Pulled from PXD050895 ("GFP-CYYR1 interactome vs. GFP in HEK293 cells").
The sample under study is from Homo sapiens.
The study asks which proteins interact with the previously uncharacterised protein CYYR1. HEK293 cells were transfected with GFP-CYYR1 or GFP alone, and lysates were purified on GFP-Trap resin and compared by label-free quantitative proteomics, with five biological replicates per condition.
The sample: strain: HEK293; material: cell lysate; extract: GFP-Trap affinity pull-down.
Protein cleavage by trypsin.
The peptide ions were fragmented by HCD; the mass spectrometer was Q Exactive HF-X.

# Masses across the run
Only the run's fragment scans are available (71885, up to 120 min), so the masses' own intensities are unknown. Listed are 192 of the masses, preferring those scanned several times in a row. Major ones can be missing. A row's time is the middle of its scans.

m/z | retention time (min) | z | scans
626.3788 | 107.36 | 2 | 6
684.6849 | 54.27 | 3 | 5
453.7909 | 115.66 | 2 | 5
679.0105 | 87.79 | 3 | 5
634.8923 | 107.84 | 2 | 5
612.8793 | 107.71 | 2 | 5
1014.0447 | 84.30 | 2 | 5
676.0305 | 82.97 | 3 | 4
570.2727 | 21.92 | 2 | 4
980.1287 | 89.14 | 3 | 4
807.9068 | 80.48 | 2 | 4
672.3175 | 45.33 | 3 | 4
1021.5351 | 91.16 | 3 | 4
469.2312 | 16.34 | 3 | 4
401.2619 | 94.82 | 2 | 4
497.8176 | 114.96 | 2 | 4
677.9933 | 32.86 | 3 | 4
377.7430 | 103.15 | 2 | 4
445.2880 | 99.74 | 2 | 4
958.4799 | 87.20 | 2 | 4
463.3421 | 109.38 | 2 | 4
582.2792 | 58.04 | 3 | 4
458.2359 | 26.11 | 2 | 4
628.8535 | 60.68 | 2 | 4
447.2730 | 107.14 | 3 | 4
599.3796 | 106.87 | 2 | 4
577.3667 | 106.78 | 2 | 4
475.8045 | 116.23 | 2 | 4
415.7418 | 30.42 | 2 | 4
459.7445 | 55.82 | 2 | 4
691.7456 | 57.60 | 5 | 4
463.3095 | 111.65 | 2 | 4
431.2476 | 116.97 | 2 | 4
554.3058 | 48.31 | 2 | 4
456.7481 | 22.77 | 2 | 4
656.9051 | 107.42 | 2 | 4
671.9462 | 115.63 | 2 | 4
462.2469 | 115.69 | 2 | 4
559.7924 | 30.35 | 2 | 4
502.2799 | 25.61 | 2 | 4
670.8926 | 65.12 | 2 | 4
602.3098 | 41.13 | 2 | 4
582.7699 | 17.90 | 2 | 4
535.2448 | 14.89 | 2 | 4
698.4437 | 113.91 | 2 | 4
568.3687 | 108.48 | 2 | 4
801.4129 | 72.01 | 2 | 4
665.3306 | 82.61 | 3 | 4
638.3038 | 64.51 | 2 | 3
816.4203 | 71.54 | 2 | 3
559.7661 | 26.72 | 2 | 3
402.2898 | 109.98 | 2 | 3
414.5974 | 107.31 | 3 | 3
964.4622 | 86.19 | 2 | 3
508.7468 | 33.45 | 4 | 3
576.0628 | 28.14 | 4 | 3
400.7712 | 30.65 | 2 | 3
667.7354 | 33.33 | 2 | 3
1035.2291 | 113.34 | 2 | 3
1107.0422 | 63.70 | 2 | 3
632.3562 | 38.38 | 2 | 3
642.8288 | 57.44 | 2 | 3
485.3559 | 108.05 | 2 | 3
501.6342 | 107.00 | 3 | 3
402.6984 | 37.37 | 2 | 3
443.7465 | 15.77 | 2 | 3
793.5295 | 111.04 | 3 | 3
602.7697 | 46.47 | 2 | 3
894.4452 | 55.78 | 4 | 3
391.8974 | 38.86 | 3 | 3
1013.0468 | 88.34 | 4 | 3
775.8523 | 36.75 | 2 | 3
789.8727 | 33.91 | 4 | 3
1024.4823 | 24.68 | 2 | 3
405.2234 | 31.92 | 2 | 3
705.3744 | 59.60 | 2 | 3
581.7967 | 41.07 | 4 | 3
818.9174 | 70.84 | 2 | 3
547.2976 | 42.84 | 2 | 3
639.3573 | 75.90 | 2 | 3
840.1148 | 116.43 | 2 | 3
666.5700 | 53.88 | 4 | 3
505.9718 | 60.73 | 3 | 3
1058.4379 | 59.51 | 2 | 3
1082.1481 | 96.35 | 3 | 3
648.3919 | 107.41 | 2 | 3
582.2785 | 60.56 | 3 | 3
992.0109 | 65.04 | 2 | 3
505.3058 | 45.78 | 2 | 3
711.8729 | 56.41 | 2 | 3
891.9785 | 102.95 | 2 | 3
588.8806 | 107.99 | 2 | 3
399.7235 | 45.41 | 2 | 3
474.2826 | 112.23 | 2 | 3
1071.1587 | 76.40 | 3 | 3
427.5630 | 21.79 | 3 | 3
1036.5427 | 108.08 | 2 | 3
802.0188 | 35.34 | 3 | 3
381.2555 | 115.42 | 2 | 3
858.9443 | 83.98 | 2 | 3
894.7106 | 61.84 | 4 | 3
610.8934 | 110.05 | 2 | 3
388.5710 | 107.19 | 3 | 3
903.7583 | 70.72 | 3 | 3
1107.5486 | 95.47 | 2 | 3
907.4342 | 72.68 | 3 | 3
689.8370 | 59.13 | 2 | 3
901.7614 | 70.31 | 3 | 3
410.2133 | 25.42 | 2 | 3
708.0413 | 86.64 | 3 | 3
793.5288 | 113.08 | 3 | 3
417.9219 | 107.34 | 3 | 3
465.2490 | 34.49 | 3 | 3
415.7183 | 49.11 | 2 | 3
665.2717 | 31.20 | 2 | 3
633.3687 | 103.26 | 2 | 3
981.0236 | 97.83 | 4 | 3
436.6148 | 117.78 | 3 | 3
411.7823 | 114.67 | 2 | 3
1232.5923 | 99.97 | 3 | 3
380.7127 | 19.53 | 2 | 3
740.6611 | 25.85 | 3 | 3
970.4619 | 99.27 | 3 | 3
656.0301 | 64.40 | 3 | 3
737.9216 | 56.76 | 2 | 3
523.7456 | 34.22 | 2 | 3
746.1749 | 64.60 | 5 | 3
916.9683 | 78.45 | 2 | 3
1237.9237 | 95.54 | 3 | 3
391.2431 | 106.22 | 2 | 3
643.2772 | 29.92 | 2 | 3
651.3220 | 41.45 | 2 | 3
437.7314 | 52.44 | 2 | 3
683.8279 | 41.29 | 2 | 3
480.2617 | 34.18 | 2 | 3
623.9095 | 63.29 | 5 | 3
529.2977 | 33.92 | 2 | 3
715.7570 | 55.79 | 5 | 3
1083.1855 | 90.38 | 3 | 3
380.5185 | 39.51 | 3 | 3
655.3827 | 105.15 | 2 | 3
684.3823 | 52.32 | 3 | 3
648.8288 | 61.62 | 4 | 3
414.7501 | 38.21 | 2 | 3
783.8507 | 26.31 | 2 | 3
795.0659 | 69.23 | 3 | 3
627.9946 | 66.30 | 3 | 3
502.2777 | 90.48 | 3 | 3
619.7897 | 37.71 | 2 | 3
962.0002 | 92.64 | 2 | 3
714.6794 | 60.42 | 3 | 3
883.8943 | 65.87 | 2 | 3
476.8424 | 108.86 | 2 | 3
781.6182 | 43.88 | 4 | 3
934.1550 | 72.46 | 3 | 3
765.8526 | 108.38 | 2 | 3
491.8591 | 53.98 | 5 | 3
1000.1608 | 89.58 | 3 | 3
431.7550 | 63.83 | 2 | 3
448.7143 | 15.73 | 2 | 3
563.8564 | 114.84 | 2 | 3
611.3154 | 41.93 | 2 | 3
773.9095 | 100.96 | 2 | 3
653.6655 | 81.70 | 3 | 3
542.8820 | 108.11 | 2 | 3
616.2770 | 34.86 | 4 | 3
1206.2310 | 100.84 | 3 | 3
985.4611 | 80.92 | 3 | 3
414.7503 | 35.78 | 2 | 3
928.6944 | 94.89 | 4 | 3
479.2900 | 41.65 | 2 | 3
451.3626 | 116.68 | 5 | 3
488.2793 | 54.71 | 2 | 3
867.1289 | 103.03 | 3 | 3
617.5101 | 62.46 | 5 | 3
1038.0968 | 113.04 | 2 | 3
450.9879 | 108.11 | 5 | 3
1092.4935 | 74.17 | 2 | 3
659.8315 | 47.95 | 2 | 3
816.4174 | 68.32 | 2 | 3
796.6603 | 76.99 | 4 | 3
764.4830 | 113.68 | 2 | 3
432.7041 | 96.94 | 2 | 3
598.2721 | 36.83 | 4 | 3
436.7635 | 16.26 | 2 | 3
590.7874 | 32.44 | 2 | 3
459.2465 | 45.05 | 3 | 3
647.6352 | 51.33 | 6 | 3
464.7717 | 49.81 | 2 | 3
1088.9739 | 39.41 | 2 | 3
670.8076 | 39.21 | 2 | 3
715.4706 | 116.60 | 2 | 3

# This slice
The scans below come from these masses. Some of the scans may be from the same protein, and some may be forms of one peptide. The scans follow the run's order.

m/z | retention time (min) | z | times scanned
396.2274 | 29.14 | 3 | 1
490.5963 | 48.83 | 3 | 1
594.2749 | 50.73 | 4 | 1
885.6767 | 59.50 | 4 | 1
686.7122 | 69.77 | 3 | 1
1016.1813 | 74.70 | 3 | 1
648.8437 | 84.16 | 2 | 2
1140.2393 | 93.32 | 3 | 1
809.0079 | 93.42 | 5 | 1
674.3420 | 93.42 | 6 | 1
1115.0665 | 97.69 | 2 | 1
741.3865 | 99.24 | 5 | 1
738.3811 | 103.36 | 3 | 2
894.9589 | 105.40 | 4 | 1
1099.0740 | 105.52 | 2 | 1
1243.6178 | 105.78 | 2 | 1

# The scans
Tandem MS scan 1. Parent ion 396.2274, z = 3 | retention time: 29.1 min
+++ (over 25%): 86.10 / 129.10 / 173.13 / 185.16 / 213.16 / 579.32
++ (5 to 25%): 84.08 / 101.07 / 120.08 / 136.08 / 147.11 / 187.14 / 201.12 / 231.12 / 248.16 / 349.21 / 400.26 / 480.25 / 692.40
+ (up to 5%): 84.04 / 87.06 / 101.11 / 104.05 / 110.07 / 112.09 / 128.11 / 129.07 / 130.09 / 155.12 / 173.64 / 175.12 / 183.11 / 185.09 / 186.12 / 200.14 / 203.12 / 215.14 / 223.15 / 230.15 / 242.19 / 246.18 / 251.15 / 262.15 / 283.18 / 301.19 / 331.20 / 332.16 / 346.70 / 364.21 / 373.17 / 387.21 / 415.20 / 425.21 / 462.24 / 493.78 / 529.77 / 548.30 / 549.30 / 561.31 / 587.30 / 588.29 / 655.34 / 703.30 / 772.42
Best match: TVTLKEDPGKV
Estimated confidence: 90%
Protein: Glutamine--tRNA ligase (QARS1, P47897)
Interpreted peaks:
immonium L/I	86.10
a2	173.13
immonium K-NH3	84.08
y4	400.26
b2	201.12
internal PGK	283.18
immonium E-H2O	84.04
b9-H2O 2+	462.24
y7	772.42
internal KED	373.17
y2	246.18
immonium K	101.11
y9 2+	493.78
b2-H2O	183.11
Further peaks fit a co-eluting peptide: VIVMTTK (2+, m/z 396.24): y1 147.11, b2 213.16, y2 248.16, y3 349.21, y4 480.25, y5 579.32, y6 692.40

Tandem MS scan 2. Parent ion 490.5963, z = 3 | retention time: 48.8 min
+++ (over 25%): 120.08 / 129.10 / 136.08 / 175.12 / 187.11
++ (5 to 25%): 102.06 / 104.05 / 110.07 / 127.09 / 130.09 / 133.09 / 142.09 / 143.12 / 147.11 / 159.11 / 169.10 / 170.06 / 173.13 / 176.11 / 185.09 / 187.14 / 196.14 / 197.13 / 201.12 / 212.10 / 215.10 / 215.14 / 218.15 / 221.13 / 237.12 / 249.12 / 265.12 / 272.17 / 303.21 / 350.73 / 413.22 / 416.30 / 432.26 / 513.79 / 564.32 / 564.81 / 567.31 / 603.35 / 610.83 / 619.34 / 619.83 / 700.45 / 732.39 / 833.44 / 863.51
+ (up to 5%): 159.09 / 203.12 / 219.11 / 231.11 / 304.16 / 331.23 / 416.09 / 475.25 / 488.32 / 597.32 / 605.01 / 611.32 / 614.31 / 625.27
Best match: DVQTYYGQVLKR
Estimated confidence: 99%
Protein: Arsenite methyltransferase (AS3MT, Q9HBK9)
Interpreted peaks:
a2	187.11
immonium Y	136.08
y1	175.12
y10-NH3 2+	619.83
y6	700.45
y7	863.51
y7 2+	432.26
b2	215.10
y9 2+	564.32
y6 2+	350.73
y10-H2O 2+	619.34
y3	416.30
y8 2+	513.79
y2	303.21
Further peaks fit a co-eluting peptide: FTEDSLLR (2+, m/z 490.76): b2 249.12, y4 488.32, y5 603.35, y6 732.39, y7 833.44

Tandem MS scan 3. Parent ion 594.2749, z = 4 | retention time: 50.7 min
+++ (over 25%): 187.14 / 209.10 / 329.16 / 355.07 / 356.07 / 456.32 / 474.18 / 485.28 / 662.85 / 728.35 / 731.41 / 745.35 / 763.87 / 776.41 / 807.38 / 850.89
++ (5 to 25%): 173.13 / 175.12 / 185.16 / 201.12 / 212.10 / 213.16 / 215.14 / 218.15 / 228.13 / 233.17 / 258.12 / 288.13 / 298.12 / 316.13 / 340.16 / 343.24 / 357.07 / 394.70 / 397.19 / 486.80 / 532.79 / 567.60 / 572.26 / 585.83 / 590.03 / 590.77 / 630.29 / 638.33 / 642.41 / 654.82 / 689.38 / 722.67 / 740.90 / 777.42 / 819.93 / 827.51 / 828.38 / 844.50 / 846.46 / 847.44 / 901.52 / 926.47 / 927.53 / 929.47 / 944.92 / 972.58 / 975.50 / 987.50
Best match: AHTDFFEAFKNYDESGSPRR
Estimated confidence: 90%
Protein: COP9 signalosome complex subunit 2 (COPS2, P61201)
Interpreted peaks:
b2	209.10
y13 2+	763.87
y12 2+	728.35
y10 2+	590.77
y1	175.12
y11 2+	654.82
parent-NH3 4+	590.03
y18 3+	722.67
y14 2+	828.38
y7 2+	394.70

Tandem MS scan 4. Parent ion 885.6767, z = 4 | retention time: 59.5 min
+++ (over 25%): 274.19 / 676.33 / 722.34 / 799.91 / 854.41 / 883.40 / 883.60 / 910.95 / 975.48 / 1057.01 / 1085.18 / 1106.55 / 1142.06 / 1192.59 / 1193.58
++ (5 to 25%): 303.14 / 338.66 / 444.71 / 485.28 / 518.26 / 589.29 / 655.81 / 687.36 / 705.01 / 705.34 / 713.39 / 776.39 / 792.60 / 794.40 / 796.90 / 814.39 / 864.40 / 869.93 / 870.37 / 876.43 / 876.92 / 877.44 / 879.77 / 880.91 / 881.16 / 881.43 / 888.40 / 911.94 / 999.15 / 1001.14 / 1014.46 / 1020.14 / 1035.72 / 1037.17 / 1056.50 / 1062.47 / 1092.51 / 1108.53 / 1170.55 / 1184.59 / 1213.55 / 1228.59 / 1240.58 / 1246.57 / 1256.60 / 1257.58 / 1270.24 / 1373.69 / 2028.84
Best match: SAKPVGPEDM[Oxidation]GATAVYELDTEKERDAQAIFER
Estimated confidence: 90%
Protein: E3 ubiquitin-protein ligase RNF113A (RNF113A, O15541)
Interpreted peaks:
y17 2+	1057.01
y18 2+	1106.55
y16 2+	975.48
y19 2+	1142.06
y20 2+	1192.59
y15 2+	910.95
y29 3+	1085.18
y14 2+	854.41
b13-CH4SO	1193.58
b15-H2O 2+	705.34
y13 2+	796.90
b9	881.43
y22 2+	1256.60
b14-H2O 2+	655.81
b24 3+	864.40
b13	1257.58
y17 3+	705.01

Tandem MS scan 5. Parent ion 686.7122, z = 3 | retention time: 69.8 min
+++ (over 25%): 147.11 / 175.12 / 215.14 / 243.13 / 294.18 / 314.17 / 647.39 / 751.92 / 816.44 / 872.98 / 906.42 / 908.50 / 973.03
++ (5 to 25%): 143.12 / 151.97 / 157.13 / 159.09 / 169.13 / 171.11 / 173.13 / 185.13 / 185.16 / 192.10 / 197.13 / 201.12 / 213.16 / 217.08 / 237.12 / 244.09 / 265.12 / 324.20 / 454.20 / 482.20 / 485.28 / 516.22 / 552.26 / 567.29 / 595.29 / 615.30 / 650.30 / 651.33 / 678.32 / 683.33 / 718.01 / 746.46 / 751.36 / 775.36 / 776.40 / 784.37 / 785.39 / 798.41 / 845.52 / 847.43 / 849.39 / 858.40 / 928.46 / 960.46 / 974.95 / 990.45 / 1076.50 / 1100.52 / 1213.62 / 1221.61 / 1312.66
Best match: IEAIEGSREDIVVPVYLR
Estimated confidence: 99%
Protein: Ubiquitin carboxyl-terminal hydrolase 11 (USP11, P51784)
Interpreted peaks:
y16 2+	908.50
y5	647.39
b2	243.13
a2	215.14
y14 2+	816.44
y17 2+	973.03
y15 2+	872.98
b3	314.17
y1	175.12
y13 2+	751.92
y5 2+	324.20
internal AI-CO	157.13
y6	746.46
b11	1213.62
b10	1100.52
internal VP	197.13
b12	1312.66
internal AI	185.13
internal IV	213.16
internal VP-CO	169.13
internal IV-CO	185.16
y7	845.52

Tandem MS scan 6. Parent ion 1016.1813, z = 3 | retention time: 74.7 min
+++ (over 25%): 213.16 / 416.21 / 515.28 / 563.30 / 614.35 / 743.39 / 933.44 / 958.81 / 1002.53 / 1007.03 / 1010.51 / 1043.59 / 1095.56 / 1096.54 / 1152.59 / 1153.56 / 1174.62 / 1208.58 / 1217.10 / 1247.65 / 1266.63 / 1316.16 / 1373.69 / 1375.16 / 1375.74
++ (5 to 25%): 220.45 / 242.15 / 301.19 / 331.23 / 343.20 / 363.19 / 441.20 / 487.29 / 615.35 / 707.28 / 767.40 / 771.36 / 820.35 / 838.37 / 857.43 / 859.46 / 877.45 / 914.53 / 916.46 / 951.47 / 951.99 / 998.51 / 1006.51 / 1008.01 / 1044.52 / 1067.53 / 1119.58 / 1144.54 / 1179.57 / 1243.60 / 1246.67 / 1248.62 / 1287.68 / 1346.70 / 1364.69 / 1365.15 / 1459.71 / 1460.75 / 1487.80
Best match: TAKDVVENGETADQTLSLMEQLRGEALK
Estimated confidence: 99%
Protein: Glutamine--tRNA ligase (QARS1, P47897)
Interpreted peaks:
y22 2+	1217.10
y23 2+	1266.63
b5	515.28
b4	416.21
b6	614.35
y21 2+	1152.59
y20 2+	1095.56
y25 2+	1373.69
parent-NH3 3+	1010.51
y10	1174.62
y18 2+	1002.53
y9	1043.59
y22-NH3 2+	1208.58
y24 2+	1316.16
b7	743.39
internal KDV	343.20
y3	331.23
b7-H2O 2+	363.19
a5	487.29
b3	301.19
b11	1144.54
b8	857.43
internal QL	242.15
y11	1287.68
y8	914.53
y13	1487.80
y17 2+	951.99
y25-H2O 2+	1364.69
y25-NH3 2+	1365.15
b15-H2O 2+	771.36

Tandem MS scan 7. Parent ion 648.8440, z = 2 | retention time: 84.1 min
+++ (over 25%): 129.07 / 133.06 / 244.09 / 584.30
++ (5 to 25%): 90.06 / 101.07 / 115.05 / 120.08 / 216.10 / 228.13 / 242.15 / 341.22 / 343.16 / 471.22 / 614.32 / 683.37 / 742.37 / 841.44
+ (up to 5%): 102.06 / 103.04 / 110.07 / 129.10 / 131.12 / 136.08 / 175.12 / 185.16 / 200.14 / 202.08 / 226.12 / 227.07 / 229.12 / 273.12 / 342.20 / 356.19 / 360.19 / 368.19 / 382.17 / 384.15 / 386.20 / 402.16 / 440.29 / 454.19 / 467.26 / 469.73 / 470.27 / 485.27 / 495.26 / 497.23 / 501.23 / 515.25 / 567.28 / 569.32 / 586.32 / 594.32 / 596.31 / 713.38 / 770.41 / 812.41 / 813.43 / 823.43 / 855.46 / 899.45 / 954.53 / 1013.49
Best match: SQGLDVQEPPVK
Estimated confidence: 90%
Protein: Centrosomal protein of 152 kDa (CEP152, O94986)
Interpreted peaks:
immonium Q	101.07
b2	216.10
b4	386.20
y4	440.29
y1-H2O	129.10
y5	569.32
b5	501.23
b3	273.12
immonium E	102.06
b4-H2O	368.19

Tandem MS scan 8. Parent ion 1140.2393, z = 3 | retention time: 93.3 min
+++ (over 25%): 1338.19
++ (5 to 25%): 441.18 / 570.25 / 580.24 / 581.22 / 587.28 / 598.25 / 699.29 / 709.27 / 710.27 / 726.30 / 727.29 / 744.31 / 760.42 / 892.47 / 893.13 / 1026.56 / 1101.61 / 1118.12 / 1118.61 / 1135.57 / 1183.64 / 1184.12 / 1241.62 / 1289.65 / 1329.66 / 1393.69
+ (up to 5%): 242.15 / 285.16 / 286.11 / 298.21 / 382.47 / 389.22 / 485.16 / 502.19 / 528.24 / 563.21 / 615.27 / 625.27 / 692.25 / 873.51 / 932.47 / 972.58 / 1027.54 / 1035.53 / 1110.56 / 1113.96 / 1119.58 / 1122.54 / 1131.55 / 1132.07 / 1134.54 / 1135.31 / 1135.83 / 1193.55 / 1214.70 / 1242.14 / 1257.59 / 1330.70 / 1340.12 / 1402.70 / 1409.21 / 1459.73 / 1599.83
Best match: SENNGLEPPDMPSPILQNEAALEVLQESIKR
Estimated confidence: 90%
Protein: TAF5-like RNA polymerase II p300/CBP-associated factor-associated factor 65 kDa subunit 5L (TAF5L, O75529)
Interpreted peaks:
y24 2+	1338.19
y20 2+	1118.12
b7-NH3	727.29
y21 2+	1183.64
b7	744.31
y23 2+	1289.65
y24-NH3 2+	1329.66
b6-NH3	598.25
y9	1101.61
y25-H2O 2+	1393.69
b7-H2O	726.30
y6	760.42
a6	587.28
b5-NH3	485.16
y7	873.51
y25 2+	1402.70
b6	615.27
internal LQ	242.15
internal NGL	285.16
y10	1214.70
b5	502.19
y8	972.58
internal NNG	286.11
parent-NH3 3+	1134.54

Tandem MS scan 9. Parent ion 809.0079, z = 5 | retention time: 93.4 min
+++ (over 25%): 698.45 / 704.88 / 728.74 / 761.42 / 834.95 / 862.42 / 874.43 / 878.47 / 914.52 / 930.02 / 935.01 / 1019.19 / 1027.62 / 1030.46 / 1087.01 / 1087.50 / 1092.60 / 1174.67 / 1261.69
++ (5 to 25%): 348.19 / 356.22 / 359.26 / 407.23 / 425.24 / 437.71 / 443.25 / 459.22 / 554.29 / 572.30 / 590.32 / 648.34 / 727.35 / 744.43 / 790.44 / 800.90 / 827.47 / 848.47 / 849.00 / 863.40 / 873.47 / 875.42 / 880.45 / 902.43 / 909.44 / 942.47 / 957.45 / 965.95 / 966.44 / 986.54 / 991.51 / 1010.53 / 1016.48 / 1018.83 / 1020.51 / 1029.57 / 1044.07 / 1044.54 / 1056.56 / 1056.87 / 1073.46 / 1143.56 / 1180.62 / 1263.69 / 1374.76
Best match: VGHFASQFLGYQQHDSQELLSFLLDGLHEDLNRVK
Estimated confidence: 99%
Protein: Ubiquitin carboxyl-terminal hydrolase 11 (USP11, P51784)
Interpreted peaks:
y15 2+	878.47
b18 2+	1030.46
y12 2+	704.88
y13 2+	761.42
y14 2+	834.95
b19 2+	1087.01
y16 2+	935.01
b8	874.43
y26 3+	1018.83
b10	1044.54
internal ELL	356.22
y8	1010.53
y10	1180.62
y11 2+	648.34
b28 3+	1056.87
internal ELLS	443.25
internal LSF	348.19
b20 2+	1143.56
b7	727.35
y7	873.47
b8 2+	437.71
b17 2+	965.95
b14 2+	800.90
y27 3+	1056.56
y6	744.43

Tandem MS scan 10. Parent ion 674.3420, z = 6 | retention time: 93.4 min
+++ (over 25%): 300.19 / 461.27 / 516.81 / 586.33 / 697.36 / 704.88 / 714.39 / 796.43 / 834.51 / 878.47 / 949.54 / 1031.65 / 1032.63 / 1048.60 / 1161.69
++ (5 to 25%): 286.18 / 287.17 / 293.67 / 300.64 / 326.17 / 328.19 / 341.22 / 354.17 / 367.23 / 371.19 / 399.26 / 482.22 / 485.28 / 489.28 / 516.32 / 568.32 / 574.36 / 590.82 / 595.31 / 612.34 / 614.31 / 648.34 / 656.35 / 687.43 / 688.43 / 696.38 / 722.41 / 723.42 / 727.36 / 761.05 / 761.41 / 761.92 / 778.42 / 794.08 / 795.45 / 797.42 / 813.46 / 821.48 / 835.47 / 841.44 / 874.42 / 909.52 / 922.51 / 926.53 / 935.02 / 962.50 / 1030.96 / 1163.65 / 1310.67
Same neutral mass as scan 9, at another charge and at about the same time. The peaks in common include scan 9's b7, b8, y11 2+, y12 2+, y13 2+, y15 2+ and y16 2+.
Best match: VGHFASQFLGYQQHDSQELLSFLLDGLHEDLNRVK
Estimated confidence: 90%
Protein: Ubiquitin carboxyl-terminal hydrolase 11 (USP11, P51784)
Interpreted peaks:
y15 2+	878.47
y12 2+	704.88
y13 2+	761.41
b8	874.42
y11 2+	648.34
y12-NH3 2+	696.38
y4	516.32
y16 2+	935.02
b7	727.36
y10 2+	590.82
Further peaks fit a co-eluting peptide: SVLVDFLIGSGLK (2+, m/z 674.40): b3 300.19, b4 399.26, y5 461.27, y6 574.36, y8 834.51, y9 949.54, y10 1048.60, y11 1161.69

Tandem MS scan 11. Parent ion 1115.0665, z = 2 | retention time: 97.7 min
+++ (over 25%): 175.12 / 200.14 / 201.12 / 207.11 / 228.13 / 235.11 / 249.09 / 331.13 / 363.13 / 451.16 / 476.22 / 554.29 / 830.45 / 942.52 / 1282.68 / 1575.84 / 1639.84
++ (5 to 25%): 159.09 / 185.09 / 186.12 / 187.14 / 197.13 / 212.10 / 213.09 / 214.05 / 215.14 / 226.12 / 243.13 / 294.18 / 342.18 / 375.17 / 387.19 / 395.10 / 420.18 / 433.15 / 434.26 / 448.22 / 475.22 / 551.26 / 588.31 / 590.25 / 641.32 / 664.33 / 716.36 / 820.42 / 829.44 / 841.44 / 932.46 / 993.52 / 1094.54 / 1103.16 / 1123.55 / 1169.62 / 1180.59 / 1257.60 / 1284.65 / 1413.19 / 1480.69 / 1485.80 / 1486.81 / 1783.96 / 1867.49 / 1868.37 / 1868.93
Best match: TM[Oxidation]NLNPM[Oxidation]ILTNILSSPYFK
Estimated confidence: 99%
Protein: Pre-mRNA-splicing factor 38B (PRPF38B, Q5VTL8)
Interpreted peaks:
b2	249.09
b3	363.13
y14	1639.84
y4	554.29
b4	476.22
y11	1282.68
y7	841.44
a4	448.22
y10	1169.62
b5	590.25
y14 2+	820.42
b2-CH4SO	185.09
y2	294.18
y5	641.32
b11-H2O	1257.60

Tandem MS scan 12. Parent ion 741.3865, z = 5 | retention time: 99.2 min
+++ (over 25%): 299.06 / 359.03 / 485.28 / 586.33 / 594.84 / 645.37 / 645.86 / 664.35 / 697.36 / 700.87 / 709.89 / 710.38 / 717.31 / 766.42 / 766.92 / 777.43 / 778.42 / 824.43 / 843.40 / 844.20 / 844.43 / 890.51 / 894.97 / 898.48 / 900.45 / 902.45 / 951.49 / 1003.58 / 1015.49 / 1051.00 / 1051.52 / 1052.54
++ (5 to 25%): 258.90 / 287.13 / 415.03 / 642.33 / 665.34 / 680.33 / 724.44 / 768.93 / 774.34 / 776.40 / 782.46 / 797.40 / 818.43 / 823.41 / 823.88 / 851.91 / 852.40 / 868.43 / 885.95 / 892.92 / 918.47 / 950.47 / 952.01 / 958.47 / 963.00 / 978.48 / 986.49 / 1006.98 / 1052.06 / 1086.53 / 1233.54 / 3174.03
Best match: NSEGSLDRLYDTHITVLDAALETGQLIIMETRK
Estimated confidence: 90%
Protein: Ubiquitin carboxyl-terminal hydrolase 11 (USP11, P51784)
Interpreted peaks:
y6	777.43
y12 2+	709.89
y7	890.51
y5	664.35
y11 2+	645.37
b18 2+	1015.49
y13 2+ 13C	766.92
y13 2+	766.42
b19 2+	1051.00
y16 2+	894.97
y12-H2O 2+	700.87
y8	1003.58
y10-NH3 2+	586.33
y10 2+	594.84
b15-NH3 2+	843.40
b20 2+	1086.53
b18-NH3 2+	1006.98
b16-NH3 2+	892.92
internal TGQ	287.13
b11-NH3	1233.54
b15 2+	851.91

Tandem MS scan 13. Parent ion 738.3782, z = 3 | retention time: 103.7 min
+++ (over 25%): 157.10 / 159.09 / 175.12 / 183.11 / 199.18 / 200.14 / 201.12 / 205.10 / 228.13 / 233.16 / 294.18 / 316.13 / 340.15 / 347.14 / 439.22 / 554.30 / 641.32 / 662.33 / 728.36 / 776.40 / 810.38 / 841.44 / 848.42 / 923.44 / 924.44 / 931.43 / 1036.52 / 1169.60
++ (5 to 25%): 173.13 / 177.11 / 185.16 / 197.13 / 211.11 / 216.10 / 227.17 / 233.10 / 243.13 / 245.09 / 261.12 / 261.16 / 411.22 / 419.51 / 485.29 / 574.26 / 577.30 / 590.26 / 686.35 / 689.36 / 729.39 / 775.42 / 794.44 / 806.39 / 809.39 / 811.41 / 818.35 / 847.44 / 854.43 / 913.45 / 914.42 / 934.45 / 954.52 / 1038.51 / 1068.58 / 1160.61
Compared with scan 11, this peptide measures about 16.01 Da lighter. Shared peaks include scan 11's y2, y4, y5, y7 and y10.
Best match: TMNLNPM[Oxidation]ILTNILSSPYFK
Estimated confidence: 90%
Protein: Pre-mRNA-splicing factor 38B (PRPF38B, Q5VTL8)
Interpreted peaks:
y7	841.44
y4	554.30
y6	728.36
a2	205.10
y2	294.18
y5	641.32
b8	931.43
y10	1169.60
b3	347.14
b5	574.26
b7	818.35
b8-NH3	914.42
b2	233.10
internal PM[Oxidation]ILTN	686.35
y9	1068.58
y8	954.52

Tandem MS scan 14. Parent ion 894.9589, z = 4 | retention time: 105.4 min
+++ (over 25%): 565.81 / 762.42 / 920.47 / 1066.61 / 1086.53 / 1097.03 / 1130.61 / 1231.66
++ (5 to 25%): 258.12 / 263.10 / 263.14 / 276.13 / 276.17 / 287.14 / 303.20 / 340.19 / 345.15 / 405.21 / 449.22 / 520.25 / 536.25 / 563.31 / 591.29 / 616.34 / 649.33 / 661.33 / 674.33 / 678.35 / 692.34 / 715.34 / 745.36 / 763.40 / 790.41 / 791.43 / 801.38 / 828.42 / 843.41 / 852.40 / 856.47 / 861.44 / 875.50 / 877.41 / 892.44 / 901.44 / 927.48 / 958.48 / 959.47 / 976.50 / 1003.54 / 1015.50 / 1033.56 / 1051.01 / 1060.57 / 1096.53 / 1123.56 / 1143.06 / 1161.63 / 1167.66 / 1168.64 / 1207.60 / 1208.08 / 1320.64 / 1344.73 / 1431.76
Best match: NSEGSLDRLYDTHITVLDAALETGQLIIMETR as its M+2 isotope
Estimated confidence: 90%
Protein: Ubiquitin carboxyl-terminal hydrolase 11 (USP11, P51784)
Interpreted peaks:
b20 2+	1086.53
y6	762.42
y5	649.33
b19 2+	1051.01
b18 2+	1015.50
y9	1060.57
y10	1161.63
y7	875.50
y3	405.21
y4	536.25
b14 2+	801.38
y2	276.17
b22 2+	1207.60
b16 2+	901.44
b16-H2O 2+	892.44
internal TGQ	287.14
y8	1003.54
b21 2+	1143.06

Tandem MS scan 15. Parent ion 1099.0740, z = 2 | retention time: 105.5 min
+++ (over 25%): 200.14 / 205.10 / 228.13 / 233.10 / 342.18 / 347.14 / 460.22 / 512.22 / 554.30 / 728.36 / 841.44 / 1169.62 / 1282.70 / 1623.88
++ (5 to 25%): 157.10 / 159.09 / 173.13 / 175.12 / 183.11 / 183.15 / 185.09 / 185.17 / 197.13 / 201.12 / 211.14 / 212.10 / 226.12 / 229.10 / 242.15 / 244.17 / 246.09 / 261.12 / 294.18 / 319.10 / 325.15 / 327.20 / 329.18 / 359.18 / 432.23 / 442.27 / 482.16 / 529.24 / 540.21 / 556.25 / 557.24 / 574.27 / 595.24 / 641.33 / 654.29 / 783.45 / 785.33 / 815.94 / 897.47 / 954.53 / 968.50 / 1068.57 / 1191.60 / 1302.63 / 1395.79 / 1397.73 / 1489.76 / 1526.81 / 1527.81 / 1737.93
Compared with scan 13, this peptide measures about 15.98 Da lighter. Recurring here: scan 13's y2, y4, y5, y6, y7, y8, y9 and y10.
Best match: TMNLNPMILTNILSSPYFK
Estimated confidence: 99%
Protein: Pre-mRNA-splicing factor 38B (PRPF38B, Q5VTL8)
Interpreted peaks:
y14	1623.88
b3	347.14
internal NL	228.13
y4	554.30
y11	1282.70
b2	233.10
internal NL-CO	200.14
internal NLN	342.18
y10	1169.62
y6	728.36
a2	205.10
y7	841.44
b4	460.22
b5-NH3	557.24
b5	574.27
y5	641.33
y12	1395.79
a4	432.23
y15	1737.93
y9	1068.57
internal SP-CO	157.10
y2	294.18
internal MN	246.09
internal PM	229.10
internal NP	212.10
b6-NH3	654.29
internal LS	201.12
internal PY	261.12
y8	954.53
internal MNL	359.18
internal SP	185.09
y13 13C	1527.81
internal LS-H2O	183.11
b5-H2O	556.25
b7-NH3	785.33
y13	1526.81
internal LS-CO	173.13
internal ILTN	442.27
internal LTN	329.18

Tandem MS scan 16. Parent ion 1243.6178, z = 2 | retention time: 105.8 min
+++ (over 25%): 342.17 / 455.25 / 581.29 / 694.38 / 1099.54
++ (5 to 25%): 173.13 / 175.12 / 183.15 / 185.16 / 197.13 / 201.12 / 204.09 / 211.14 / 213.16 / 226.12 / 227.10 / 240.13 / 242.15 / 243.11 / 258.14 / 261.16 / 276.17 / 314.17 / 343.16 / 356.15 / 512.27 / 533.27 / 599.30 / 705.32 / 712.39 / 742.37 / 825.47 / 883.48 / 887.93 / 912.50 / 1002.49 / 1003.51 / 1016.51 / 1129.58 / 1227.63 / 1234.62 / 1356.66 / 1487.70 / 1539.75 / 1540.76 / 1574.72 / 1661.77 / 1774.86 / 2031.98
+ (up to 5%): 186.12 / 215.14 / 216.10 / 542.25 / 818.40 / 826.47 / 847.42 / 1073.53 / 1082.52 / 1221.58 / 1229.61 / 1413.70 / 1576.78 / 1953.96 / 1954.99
Best match: [Acetyl]-ADLLGSILSSMEKPPSLGDQETR
Estimated confidence: 90%
Protein: Sperm-associated antigen 7 (SPAG7, O75391)
Interpreted peaks:
y10	1099.54
b7-H2O	694.38
b3	342.17
b4	455.25
b6-H2O	581.29
y1	175.12
y4	533.27
y15	1661.77
b5	512.27
y11	1227.63
y16	1774.86
b6	599.30
b8	825.47
b7	712.39
y12	1356.66
parent-H2O 2+	1234.62
y9	1002.49
y21 2+	1129.58
y6	705.32
internal SI	201.12
y14	1574.72
y19 2+	1016.51
a3	314.17
y2	276.17
y16 2+	887.93
y13	1487.70
internal EK	258.14
internal SI-CO	173.13
internal EK-H2O	240.13
b9	912.50
y19	2031.98
b19	1953.96
y7	818.40
y10-NH3	1082.52

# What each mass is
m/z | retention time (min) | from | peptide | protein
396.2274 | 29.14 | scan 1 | TVTLKEDPGKV | QARS1
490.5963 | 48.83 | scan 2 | DVQTYYGQVLKR | AS3MT
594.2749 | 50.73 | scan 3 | AHTDFFEAFKNYDESGSPRR | COPS2
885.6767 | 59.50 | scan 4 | SAKPVGPEDM[Oxidation]GATAVYELDTEKERDAQAIFER | RNF113A
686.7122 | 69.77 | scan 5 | IEAIEGSREDIVVPVYLR | USP11
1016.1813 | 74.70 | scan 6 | TAKDVVENGETADQTLSLMEQLRGEALK | QARS1
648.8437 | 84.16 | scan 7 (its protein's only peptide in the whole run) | SQGLDVQEPPVK | CEP152 (rests on one peptide)
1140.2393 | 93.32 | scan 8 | SENNGLEPPDMPSPILQNEAALEVLQESIKR | TAF5L
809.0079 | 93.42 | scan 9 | VGHFASQFLGYQQHDSQELLSFLLDGLHEDLNRVK | USP11
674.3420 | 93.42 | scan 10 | VGHFASQFLGYQQHDSQELLSFLLDGLHEDLNRVK | USP11
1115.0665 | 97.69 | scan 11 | TM[Oxidation]NLNPM[Oxidation]ILTNILSSPYFK | PRPF38B
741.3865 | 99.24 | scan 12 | NSEGSLDRLYDTHITVLDAALETGQLIIMETRK | USP11
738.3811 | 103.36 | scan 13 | TMNLNPM[Oxidation]ILTNILSSPYFK | PRPF38B
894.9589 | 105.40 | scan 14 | NSEGSLDRLYDTHITVLDAALETGQLIIMETR as its M+2 isotope | USP11
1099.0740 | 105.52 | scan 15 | TMNLNPMILTNILSSPYFK | PRPF38B
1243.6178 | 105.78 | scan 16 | [Acetyl]-ADLLGSILSSMEKPPSLGDQETR | SPAG7

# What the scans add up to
- Scans 1 and 6: 2 peptides of Glutamine--tRNA ligase (QARS1, P47897). These scans cover residues 203-230 and 765-775 of its 775 residues.
- Scans 5, 9, 10, 12 and 14: 4 peptides of Ubiquitin carboxyl-terminal hydrolase 11 (USP11, P51784). These scans cover residues 246-278, 386-420 and 578-595 of its 963 residues.